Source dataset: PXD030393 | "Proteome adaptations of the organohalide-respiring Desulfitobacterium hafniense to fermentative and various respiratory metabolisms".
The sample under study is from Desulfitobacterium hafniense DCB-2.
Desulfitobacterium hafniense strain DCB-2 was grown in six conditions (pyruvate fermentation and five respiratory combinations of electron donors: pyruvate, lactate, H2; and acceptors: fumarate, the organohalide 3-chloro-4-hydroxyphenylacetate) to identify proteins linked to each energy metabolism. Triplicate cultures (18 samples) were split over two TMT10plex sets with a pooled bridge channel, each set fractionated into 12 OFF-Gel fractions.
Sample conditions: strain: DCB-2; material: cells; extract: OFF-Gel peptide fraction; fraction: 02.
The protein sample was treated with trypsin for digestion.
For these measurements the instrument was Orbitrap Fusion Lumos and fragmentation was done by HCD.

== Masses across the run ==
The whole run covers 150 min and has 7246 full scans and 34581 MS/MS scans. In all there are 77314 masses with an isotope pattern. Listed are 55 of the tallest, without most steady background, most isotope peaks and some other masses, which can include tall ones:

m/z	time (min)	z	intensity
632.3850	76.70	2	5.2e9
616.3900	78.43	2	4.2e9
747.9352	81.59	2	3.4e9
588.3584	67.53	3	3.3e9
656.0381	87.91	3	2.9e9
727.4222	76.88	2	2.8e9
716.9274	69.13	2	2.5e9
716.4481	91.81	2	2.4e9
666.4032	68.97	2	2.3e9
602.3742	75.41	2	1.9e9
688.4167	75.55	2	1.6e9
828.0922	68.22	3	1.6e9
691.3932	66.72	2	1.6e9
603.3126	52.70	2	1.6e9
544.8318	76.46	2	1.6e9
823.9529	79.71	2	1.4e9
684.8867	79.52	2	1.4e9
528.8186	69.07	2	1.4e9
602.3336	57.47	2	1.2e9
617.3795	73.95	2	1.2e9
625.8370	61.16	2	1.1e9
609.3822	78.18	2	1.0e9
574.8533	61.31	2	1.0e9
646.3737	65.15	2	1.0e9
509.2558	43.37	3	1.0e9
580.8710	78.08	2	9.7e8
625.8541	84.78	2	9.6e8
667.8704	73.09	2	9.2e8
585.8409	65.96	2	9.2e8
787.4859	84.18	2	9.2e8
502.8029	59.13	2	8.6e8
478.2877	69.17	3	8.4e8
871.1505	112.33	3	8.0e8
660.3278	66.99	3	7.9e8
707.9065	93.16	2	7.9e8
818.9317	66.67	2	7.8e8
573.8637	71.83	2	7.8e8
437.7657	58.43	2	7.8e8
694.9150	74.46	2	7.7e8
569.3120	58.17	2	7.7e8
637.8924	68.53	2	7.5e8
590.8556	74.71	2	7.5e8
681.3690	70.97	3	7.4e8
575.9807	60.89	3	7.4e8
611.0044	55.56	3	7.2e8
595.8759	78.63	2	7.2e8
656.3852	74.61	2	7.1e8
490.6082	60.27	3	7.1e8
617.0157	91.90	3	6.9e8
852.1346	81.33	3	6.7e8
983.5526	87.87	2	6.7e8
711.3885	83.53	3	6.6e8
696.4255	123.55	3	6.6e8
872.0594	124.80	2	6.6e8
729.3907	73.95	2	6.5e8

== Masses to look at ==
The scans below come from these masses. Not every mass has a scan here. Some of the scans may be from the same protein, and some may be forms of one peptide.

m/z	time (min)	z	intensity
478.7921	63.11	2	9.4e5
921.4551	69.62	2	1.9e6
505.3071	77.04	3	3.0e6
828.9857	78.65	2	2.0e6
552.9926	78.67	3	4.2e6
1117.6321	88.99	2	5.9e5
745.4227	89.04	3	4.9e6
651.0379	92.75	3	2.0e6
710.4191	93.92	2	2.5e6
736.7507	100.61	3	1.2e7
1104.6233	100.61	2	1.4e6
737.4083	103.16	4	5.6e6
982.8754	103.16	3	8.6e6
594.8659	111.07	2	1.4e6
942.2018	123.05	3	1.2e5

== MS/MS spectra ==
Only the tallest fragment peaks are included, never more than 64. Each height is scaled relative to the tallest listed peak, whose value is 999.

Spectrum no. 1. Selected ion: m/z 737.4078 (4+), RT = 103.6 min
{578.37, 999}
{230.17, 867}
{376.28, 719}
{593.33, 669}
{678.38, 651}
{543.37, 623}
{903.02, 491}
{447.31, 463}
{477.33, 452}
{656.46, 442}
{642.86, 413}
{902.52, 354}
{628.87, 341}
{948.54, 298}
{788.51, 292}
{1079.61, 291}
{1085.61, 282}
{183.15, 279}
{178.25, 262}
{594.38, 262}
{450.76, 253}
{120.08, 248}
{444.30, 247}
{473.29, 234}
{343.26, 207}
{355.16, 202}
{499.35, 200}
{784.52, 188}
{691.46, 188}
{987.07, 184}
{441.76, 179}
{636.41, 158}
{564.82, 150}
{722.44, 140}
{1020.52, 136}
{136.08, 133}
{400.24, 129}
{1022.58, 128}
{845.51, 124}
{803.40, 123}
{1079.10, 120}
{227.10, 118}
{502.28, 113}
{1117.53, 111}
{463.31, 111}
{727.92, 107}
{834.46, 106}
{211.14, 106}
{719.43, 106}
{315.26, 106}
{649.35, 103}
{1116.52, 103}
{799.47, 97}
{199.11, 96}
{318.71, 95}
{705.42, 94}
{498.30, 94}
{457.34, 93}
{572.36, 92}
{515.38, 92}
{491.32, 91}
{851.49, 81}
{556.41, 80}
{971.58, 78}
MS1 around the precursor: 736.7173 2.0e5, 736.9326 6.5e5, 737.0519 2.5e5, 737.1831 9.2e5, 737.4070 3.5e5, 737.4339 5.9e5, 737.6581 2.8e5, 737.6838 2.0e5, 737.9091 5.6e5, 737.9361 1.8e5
Fragment annotation:
376.28  y1 +K(tmt)
447.31  y2 +A
594.38  y3 +F
722.44  y4 +Q
851.49  y5 +E
948.54  y6 +P
499.35  b3 +(tmt)-VGL
636.41  b4 +H
318.71  b4++
799.47  b5 +Y
400.24  b5++
450.76  b6++ +T
564.82  b8++ +ID
593.33  b9++ +G
642.86  b10++ +V
678.38  b11++ +A
727.92  b12++ +V
705.42  y4-NH3
834.46  y5-NH3
441.76  b6-H2O++
498.30  b7-H2O++
355.16  int(PEQ)
120.08  F immonium
136.08  Y immonium
230.17  intact tag
Proposed sequence: (tmt)-VGLHYTIDGVAVIEASGSPEQFAK(tmt)
ID confidence: very high, 99%
Protein: CO dehydrogenase/acetyl-CoA synthase delta subunit, TIM barrel (Dhaf_2796, B8FXA1)

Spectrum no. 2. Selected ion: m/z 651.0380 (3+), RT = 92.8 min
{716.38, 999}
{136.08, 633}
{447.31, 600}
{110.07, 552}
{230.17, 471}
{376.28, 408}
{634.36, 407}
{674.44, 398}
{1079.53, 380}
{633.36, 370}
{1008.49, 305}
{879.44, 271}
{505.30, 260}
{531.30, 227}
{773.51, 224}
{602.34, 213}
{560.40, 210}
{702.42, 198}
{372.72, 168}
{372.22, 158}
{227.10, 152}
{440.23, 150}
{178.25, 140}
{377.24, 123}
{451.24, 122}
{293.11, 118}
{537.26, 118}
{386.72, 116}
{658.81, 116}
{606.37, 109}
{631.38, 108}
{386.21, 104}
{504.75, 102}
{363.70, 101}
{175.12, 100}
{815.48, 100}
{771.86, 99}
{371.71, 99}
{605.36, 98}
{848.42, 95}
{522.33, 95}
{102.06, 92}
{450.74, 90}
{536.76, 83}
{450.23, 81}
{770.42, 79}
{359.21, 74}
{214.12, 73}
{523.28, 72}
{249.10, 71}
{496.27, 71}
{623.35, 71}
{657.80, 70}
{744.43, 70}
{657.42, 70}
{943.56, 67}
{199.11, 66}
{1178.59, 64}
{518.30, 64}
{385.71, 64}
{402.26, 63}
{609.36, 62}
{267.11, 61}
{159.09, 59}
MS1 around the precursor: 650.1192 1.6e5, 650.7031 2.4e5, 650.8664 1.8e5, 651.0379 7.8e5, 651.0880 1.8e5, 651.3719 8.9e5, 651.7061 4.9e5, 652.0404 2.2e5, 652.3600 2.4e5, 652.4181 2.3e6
Fragment annotation:
376.28  y1 +K(tmt)
447.31  y2 +A
560.40  y3 +L
674.44  y4 +N
773.51  y5 +V
402.26  b2 +(tmt)-AT
531.30  b3 +E
602.34  b4 +A
716.38  b5 +N
879.44  b6 +Y
1008.49  b7 +E
1079.53  b8 +A
1178.59  b9 +V
657.42  y4-NH3
609.36  y9-H2O++
214.12  int(VN)
293.11  int(YE)
102.06  E immonium
136.08  Y immonium
230.17  intact tag
Proposed sequence: (tmt)-ATEANYEAVVNLAK(tmt)
ID confidence: very high, 99%
Protein: CO dehydrogenase/acetyl-CoA synthase delta subunit, TIM barrel (Dhaf_2796, B8FXA1)

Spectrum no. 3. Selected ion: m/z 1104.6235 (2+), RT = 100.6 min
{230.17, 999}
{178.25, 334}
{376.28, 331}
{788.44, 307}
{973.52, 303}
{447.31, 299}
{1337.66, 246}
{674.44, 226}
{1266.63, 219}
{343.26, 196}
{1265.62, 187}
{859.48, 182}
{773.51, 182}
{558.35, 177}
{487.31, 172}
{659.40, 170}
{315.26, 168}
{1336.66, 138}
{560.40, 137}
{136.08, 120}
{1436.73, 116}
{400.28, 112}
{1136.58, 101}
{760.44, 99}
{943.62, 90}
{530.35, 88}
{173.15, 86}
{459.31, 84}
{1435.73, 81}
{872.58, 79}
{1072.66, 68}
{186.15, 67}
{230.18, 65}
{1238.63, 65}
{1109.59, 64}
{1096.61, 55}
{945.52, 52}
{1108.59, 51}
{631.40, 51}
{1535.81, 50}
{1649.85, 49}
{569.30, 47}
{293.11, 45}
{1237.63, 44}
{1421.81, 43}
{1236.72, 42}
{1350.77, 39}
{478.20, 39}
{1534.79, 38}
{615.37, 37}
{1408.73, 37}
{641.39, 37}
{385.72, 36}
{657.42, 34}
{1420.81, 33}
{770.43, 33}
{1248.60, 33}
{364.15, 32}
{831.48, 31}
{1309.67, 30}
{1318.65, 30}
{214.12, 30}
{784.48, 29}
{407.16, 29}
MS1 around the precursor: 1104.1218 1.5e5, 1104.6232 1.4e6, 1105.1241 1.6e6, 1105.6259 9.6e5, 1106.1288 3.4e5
Against scan 2, this peptide measures about 257.14 Da heavier. The peaks in common include that scan's y1, y2, y3, y4 and y5. Moved by the same mass: that scan's b2 to 659.40 (b5 here), b3 to 788.44 (b6 here), b4 to 859.48 (b7 here), b5 to 973.52 (b8 here), b6 to 1136.58 (b9 here).
Fragment annotation:
376.28  y1 +K(tmt)
447.31  y2 +A
560.40  y3 +L
674.44  y4 +N
773.51  y5 +V
872.58  y6 +V
943.62  y7 +A
1072.66  y8 +E
1420.81  y11 +ANY
343.26  b1 +(tmt)-I
400.28  b2 +G
487.31  b3 +S
558.35  b4 +A
659.40  b5 +T
788.44  b6 +E
859.48  b7 +A
973.52  b8 +N
1136.58  b9 +Y
1265.62  b10 +E
1336.66  b11 +A
1435.73  b12 +V
1534.79  b13 +V
657.42  y4-NH3
641.39  b5-H2O
770.43  b6-H2O
1248.60  b10-NH3
1318.65  b11-H2O
315.26  a1
459.31  a3
530.35  a4
631.40  a5
760.44  a6
831.48  a7
945.52  a8
1108.59  a9
1237.63  a10
214.12  int(VN)
293.11  int(YE)
364.15  int(YEA)
407.16  int(NYE)
478.20  int(EANY)
136.08  Y immonium
230.17  intact tag
1109.59  a9 isotope
1238.63  a10 isotope
1266.63  b10 isotope
1421.81  y11 isotope
1436.73  b12 isotope
1535.81  b13 isotope
Proposed sequence: (tmt)-IGSATEANYEAVVNLAK(tmt)
ID confidence: very high, 99%
Protein: CO dehydrogenase/acetyl-CoA synthase delta subunit, TIM barrel (Dhaf_2796, B8FXA1)

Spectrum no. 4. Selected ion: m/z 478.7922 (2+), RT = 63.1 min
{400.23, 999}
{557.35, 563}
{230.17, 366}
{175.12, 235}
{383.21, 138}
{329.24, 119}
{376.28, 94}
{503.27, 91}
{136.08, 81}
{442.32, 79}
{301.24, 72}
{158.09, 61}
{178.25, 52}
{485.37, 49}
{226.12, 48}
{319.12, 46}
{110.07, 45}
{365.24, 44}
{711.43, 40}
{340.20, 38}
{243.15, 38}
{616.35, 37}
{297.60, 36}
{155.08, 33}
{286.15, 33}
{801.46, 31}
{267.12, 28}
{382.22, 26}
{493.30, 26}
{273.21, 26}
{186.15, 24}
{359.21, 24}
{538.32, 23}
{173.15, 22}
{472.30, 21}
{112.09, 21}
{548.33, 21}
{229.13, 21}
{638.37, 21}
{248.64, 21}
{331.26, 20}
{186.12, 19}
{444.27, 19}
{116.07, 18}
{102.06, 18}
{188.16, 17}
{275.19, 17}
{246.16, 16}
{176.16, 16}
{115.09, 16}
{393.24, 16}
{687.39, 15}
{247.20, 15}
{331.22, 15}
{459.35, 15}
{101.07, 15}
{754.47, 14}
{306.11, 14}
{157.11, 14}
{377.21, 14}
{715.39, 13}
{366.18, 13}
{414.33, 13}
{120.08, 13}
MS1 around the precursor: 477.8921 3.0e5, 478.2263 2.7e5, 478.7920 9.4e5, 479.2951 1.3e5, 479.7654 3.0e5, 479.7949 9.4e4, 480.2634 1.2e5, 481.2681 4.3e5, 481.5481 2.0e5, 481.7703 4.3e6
Fragment annotation:
175.12  y1 +R
246.16  y2 +A
400.23  y4 +PG
329.24  b1 +(tmt)-V
442.32  b2 +L
557.35  b3 +D
711.43  b5 +PG
157.11  y1-H2O
158.09  y1-NH3
229.13  y2-NH3
286.15  y3-NH3
382.22  y4-H2O
383.21  y4-NH3
301.24  a1
414.33  a2
155.08  int(PG)
226.12  int(PGA)
112.09  R-NH3 immonium
230.17  intact tag
Proposed sequence: (tmt)-VLDPGAR
ID confidence: high, 95%
Protein: CO dehydrogenase/acetyl-CoA synthase delta subunit, TIM barrel (Dhaf_2796, B8FXA1)

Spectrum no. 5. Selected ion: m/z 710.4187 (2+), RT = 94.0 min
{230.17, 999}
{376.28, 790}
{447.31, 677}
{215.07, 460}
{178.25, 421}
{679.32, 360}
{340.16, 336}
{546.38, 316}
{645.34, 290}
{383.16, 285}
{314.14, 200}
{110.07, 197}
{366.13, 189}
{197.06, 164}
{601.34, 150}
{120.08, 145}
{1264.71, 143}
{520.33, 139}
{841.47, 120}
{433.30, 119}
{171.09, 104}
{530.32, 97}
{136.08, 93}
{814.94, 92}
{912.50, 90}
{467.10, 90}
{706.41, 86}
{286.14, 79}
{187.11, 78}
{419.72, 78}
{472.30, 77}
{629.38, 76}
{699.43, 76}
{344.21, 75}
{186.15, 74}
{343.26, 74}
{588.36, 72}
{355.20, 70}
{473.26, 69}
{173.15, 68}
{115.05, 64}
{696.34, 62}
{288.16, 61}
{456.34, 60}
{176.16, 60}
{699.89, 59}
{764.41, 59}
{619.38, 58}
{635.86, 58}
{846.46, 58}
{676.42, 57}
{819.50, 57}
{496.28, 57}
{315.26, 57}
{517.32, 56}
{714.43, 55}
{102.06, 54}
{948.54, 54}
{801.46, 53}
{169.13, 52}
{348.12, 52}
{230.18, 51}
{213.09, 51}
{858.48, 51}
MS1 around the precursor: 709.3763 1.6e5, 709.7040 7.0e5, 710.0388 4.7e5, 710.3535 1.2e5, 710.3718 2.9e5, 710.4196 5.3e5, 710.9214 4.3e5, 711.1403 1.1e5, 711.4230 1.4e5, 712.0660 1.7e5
Fragment annotation:
376.28  y1 +K(tmt)
619.38  y3 +GW
706.41  y4 +S
819.50  y5 +I
948.54  y6 +E
343.26  b1 +(tmt)-L
472.30  b2 +Q(deam)
601.34  b3 +E
714.43  b4 +I
801.46  b5 +S
858.48  b6 +G
315.26  a1
102.06  E immonium
230.17  intact tag
Proposed sequence: (tmt)-LQ(deam)EISGWK(tmt)
ID confidence: very high, 99%
Protein: CO dehydrogenase/acetyl-CoA synthase delta subunit, TIM barrel (Dhaf_2796, B8FXA1)

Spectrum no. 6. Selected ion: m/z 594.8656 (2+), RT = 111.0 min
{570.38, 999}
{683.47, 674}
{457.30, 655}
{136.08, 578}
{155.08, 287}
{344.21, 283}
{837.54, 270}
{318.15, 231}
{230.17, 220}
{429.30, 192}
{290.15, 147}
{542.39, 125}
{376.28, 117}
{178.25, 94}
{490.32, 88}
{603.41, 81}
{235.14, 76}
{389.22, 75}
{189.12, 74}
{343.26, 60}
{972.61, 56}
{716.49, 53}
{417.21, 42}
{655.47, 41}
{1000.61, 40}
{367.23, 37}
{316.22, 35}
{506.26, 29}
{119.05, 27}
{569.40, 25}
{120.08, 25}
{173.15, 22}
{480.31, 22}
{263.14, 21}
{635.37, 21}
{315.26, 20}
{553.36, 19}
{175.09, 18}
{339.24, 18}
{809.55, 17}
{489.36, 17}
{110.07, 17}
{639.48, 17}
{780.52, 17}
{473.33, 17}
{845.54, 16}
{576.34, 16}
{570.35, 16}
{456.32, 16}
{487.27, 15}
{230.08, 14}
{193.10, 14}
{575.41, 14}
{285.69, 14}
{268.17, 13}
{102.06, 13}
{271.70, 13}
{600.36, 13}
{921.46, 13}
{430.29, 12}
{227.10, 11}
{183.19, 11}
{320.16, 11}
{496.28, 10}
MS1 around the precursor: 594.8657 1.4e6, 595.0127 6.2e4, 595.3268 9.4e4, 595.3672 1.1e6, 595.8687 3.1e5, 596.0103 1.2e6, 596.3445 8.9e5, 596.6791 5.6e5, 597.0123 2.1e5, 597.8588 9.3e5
Fragment annotation:
189.12  y2 +VA
506.26  y5 +PGY
344.21  b1 +(tmt)-N
457.30  b2 +L
570.38  b3 +I
683.47  b4 +I
780.52  b5 +P
837.54  b6 +G
1000.61  b7 +Y
553.36  b3-NH3
316.22  a1
429.30  a2
542.39  a3
655.47  a4
809.55  a6
972.61  a7
155.08  int(PG)
235.14  int(YV-CO)
263.14  int(YV)
268.17  int(IPG)
318.15  int(PGY)
320.16  int(GYV)
417.21  int(PGYV)
136.08  Y immonium
230.17  intact tag
Proposed sequence: (tmt)-NLIIPGYVA
ID confidence: very high, 99%
Protein: CO dehydrogenase/acetyl-CoA synthase delta subunit, TIM barrel (Dhaf_2796, B8FXA1)

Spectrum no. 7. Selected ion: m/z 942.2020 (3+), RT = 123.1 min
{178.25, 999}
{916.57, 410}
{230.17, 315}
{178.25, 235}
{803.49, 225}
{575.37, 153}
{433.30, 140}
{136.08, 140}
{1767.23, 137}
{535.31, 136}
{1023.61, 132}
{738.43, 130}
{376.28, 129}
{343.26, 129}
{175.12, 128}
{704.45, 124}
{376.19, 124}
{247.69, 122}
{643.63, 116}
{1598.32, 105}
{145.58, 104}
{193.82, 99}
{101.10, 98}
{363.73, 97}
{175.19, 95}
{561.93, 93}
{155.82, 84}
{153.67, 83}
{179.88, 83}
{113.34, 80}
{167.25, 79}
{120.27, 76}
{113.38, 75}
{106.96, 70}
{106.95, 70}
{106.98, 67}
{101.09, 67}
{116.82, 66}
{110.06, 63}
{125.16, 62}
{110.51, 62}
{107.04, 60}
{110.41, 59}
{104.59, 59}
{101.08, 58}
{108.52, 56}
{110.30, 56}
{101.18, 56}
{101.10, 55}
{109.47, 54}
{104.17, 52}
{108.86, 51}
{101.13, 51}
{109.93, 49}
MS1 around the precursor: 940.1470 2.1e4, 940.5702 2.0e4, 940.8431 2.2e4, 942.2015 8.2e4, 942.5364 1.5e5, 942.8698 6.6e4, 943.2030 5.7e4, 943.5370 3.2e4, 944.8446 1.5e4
Fragment annotation:
376.28  y1 +K(tmt)
433.30  y2 +G
575.37  y4 +AA
738.43  y5 +Y
1023.61  y8 +LTA
343.26  b1 +(tmt)-I
803.49  b5
916.57  b6 +L
136.08  Y immonium
230.17  intact tag
Proposed sequence: (tmt)-IPSYILPIDTDGTSVLTAYAAGK(tmt)
ID confidence: high, 90%
Protein: CO dehydrogenase/acetyl-CoA synthase delta subunit, TIM barrel (Dhaf_2796, B8FXA1)

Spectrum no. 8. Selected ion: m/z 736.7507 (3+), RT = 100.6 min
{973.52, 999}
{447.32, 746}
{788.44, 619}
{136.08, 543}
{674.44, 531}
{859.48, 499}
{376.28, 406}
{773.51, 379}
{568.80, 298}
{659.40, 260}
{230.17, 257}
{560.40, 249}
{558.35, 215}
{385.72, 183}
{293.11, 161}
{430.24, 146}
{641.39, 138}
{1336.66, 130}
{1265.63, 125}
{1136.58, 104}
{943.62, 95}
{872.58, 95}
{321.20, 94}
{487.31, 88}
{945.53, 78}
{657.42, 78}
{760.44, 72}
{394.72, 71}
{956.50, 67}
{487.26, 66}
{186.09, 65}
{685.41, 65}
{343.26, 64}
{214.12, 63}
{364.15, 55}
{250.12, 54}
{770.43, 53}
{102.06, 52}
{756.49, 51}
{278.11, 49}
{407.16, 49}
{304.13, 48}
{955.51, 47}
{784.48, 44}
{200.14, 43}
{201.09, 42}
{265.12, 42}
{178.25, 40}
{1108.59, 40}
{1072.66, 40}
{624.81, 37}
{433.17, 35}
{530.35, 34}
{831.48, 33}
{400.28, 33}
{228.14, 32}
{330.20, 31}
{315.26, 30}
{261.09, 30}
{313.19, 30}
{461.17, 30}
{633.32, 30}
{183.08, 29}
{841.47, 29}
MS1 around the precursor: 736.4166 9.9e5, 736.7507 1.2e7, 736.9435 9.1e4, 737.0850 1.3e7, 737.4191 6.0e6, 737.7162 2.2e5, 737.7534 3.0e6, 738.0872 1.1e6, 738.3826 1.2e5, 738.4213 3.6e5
Same neutral mass as scan 3, in a different charge state and at about the same time. Shared peaks include scan 3's y1, y2, y3, y4, y5, y6, y7 and y8.
Fragment annotation:
376.28  y1 +K(tmt)
447.32  y2 +A
560.40  y3 +L
674.44  y4 +N
773.51  y5 +V
872.58  y6 +V
943.62  y7 +A
1072.66  y8 +E
343.26  b1 +(tmt)-I
400.28  b2 +G
487.31  b3 +S
558.35  b4 +A
659.40  b5 +T
788.44  b6 +E
859.48  b7 +A
973.52  b8 +N
1136.58  b9 +Y
1265.63  b10 +E
1336.66  b11 +A
657.42  y4-NH3
756.49  y5-NH3
641.39  b5-H2O
770.43  b6-H2O
841.47  b7-H2O
955.51  b8-H2O
956.50  b8-NH3
315.26  a1
530.35  a4
760.44  a6
831.48  a7
945.53  a8
1108.59  a9
183.08  int(EA-H2O)
186.09  int(AN)
200.14  int(NL-CO)
201.09  int(EA)
214.12  int(VN)
228.14  int(NL)
250.12  int(NY-CO)
265.12  int(YE-CO)
278.11  int(NY)
293.11  int(YE)
313.19  int(VVN)
364.15  int(YEA)
407.16  int(NYE)
102.06  E immonium
136.08  Y immonium
230.17  intact tag
Proposed sequence: (tmt)-IGSATEANYEAVVNLAK(tmt)
ID confidence: very high, 99%
Protein: CO dehydrogenase/acetyl-CoA synthase delta subunit, TIM barrel (Dhaf_2796, B8FXA1)

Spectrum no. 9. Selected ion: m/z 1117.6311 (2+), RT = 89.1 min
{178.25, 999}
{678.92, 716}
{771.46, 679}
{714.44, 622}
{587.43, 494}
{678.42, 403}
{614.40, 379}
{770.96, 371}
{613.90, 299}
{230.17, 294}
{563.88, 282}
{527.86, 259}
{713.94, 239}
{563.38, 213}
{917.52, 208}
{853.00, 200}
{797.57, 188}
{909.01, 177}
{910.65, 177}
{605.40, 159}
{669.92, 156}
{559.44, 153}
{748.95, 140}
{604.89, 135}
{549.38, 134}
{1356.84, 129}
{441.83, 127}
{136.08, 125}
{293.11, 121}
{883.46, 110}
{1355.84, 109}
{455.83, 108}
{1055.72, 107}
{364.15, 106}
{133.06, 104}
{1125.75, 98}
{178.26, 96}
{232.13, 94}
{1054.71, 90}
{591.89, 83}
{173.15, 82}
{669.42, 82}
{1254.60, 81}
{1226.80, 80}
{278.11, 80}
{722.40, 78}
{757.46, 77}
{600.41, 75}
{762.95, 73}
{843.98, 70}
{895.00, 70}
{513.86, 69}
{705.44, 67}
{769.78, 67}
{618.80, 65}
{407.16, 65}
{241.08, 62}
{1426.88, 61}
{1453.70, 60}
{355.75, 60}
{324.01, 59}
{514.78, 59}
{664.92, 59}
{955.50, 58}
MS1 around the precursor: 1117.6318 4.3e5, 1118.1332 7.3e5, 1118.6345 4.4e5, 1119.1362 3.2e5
Fragment annotation:
133.06  y1 +N
232.13  y2 +V
587.43  b1 +(tmt)-K(tmt)
797.57  b3 +PL
910.65  b4 +I
1054.71  b6 +GS
1125.75  b7 +A
1226.80  b8 +T
613.90  b8++
1355.84  b9 +E
678.42  b9++
1426.88  b10 +A
713.94  b10++
770.96  b11++ +N
604.89  b8-H2O++
669.42  b9-H2O++
843.98  b12-NH3++
559.44  a1
364.15  int(YEA)
407.16  int(NYE)
136.08  Y immonium
230.17  intact tag
605.40  b8-H2O++ isotope
614.40  b8++ isotope
771.46  b11++ isotope
1055.72  b6 isotope
1356.84  b9 isotope
Proposed sequence: (tmt)-K(tmt)PLIGSATEANYEAVVN
ID confidence: very high, 99%
Protein: CO dehydrogenase/acetyl-CoA synthase delta subunit, TIM barrel (Dhaf_2796, B8FXA1)

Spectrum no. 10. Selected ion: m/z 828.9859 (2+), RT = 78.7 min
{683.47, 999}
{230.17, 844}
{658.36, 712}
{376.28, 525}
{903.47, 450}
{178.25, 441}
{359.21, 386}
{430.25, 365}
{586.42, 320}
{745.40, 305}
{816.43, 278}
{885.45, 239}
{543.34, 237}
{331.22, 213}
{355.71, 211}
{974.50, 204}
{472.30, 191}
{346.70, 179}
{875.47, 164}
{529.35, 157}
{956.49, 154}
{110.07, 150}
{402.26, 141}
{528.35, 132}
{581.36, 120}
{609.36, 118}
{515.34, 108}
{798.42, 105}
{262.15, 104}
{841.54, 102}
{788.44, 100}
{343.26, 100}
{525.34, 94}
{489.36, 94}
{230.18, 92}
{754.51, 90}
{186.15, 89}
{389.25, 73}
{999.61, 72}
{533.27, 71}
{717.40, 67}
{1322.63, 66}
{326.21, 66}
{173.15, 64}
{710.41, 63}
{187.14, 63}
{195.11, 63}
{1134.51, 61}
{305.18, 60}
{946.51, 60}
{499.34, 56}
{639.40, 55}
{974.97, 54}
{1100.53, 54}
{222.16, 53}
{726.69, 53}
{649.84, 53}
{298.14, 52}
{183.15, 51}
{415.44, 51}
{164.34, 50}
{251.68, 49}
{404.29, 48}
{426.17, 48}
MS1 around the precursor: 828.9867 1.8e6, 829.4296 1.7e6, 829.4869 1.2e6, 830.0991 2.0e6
Fragment annotation:
376.28  y1 +K(tmt)
489.36  y2 +I
586.42  y3 +P
683.47  y4 +P
754.51  y5 +A
841.54  y6 +S
999.61  y8 +SA
359.21  b1 +(tmt)-E
430.25  b2 +A
543.34  b3 +L
658.36  b4 +D
745.40  b5 +S
816.43  b6 +A
903.47  b7 +S
974.50  b8 +A
798.42  b6-H2O
885.45  b7-H2O
956.49  b8-H2O
331.22  a1
402.26  a2
515.34  a3
717.40  a5
788.44  a6
875.47  a7
946.51  a8
195.11  int(PP)
230.17  intact tag
Proposed sequence: (tmt)-EALDSASAPPIK(tmt)
ID confidence: very high, 99%
Protein: CO dehydrogenase/acetyl-CoA synthase delta subunit, TIM barrel (Dhaf_2796, B8FXA1)

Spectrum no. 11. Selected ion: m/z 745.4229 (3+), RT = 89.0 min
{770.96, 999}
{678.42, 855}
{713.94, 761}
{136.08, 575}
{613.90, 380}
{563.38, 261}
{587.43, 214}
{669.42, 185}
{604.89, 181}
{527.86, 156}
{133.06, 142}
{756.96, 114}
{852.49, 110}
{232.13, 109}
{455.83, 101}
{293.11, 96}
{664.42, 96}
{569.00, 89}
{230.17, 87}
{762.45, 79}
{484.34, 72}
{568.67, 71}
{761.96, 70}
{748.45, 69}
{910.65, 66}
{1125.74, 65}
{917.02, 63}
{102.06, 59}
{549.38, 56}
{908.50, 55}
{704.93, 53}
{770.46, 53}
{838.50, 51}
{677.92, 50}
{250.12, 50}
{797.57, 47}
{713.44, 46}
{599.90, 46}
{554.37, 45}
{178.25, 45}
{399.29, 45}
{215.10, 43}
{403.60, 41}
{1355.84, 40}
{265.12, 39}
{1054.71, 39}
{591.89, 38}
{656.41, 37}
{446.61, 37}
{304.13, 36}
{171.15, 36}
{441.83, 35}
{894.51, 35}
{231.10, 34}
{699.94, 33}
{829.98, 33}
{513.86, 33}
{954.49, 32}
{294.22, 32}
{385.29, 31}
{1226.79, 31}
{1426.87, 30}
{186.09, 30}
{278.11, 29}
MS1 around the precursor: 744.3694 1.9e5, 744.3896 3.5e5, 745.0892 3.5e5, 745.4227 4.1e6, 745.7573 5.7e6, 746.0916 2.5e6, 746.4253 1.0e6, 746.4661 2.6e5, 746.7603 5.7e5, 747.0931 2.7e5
The same neutral mass as scan 9, in a different charge state and at about the same time. Shared peaks include scan 9's b8++, b9, b9++, b10, b10++, b11++, y1 and y2.
Fragment annotation:
133.06  y1 +N
232.13  y2 +V
587.43  b1 +(tmt)-K(tmt)
294.22  b1++
797.57  b3 +PL
399.29  b3++
910.65  b4 +I
455.83  b4++
484.34  b5++ +G
1054.71  b6 +S
527.86  b6++
1125.74  b7 +A
563.38  b7++
1226.79  b8 +T
613.90  b8++
1355.84  b9 +E
678.42  b9++
1426.87  b10 +A
713.94  b10++
770.96  b11++ +N
852.49  b12++ +Y
917.02  b13++ +E
215.10  y2-NH3
554.37  b7-H2O++
604.89  b8-H2O++
669.42  b9-H2O++
704.93  b10-H2O++
761.96  b11-H2O++
762.45  b11-NH3++
908.50  b13-NH3++
186.09  int(AN)
231.10  int(TE)
250.12  int(NY-CO)
265.12  int(YE-CO)
278.11  int(NY)
293.11  int(YE)
102.06  E immonium
136.08  Y immonium
230.17  intact tag
Proposed sequence: (tmt)-K(tmt)PLIGSATEANYEAVVN
ID confidence: very high, 99%
Protein: CO dehydrogenase/acetyl-CoA synthase delta subunit, TIM barrel (Dhaf_2796, B8FXA1)

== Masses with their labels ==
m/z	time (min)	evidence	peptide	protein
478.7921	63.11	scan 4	(tmt)-VLDPGAR	CO dehydrogenase/acetyl-CoA synthase delta subunit, TIM barrel (B8FXA1)
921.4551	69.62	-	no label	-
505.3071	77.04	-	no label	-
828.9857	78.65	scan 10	(tmt)-EALDSASAPPIK(tmt)	CO dehydrogenase/acetyl-CoA synthase delta subunit, TIM barrel (B8FXA1)
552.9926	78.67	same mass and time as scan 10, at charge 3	(tmt)-EALDSASAPPIK(tmt)	CO dehydrogenase/acetyl-CoA synthase delta subunit, TIM barrel (B8FXA1)
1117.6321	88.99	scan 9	(tmt)-K(tmt)PLIGSATEANYEAVVN	CO dehydrogenase/acetyl-CoA synthase delta subunit, TIM barrel (B8FXA1)
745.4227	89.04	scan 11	(tmt)-K(tmt)PLIGSATEANYEAVVN	CO dehydrogenase/acetyl-CoA synthase delta subunit, TIM barrel (B8FXA1)
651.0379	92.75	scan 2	(tmt)-ATEANYEAVVNLAK(tmt)	CO dehydrogenase/acetyl-CoA synthase delta subunit, TIM barrel (B8FXA1)
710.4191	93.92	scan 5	(tmt)-LQ(deam)EISGWK(tmt)	CO dehydrogenase/acetyl-CoA synthase delta subunit, TIM barrel (B8FXA1)
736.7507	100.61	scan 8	(tmt)-IGSATEANYEAVVNLAK(tmt)	CO dehydrogenase/acetyl-CoA synthase delta subunit, TIM barrel (B8FXA1)
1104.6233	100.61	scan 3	(tmt)-IGSATEANYEAVVNLAK(tmt)	CO dehydrogenase/acetyl-CoA synthase delta subunit, TIM barrel (B8FXA1)
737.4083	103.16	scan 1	(tmt)-VGLHYTIDGVAVIEASGSPEQFAK(tmt)	CO dehydrogenase/acetyl-CoA synthase delta subunit, TIM barrel (B8FXA1)
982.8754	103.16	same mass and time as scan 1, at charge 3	(tmt)-VGLHYTIDGVAVIEASGSPEQFAK(tmt)	CO dehydrogenase/acetyl-CoA synthase delta subunit, TIM barrel (B8FXA1)
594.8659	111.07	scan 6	(tmt)-NLIIPGYVA	CO dehydrogenase/acetyl-CoA synthase delta subunit, TIM barrel (B8FXA1)
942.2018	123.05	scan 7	(tmt)-IPSYILPIDTDGTSVLTAYAAGK(tmt)	CO dehydrogenase/acetyl-CoA synthase delta subunit, TIM barrel (B8FXA1)

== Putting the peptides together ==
- Scans 1, 2, 3, 4, 5, 6, 7, 8, 9, 10 and 11: 9 peptides of CO dehydrogenase/acetyl-CoA synthase delta subunit, TIM barrel (Dhaf_2796, B8FXA1). These scans cover residues 51-62, 119-142, 176-195, 227-233, 356-378, 401-409 and 415-422 of its 440 residues.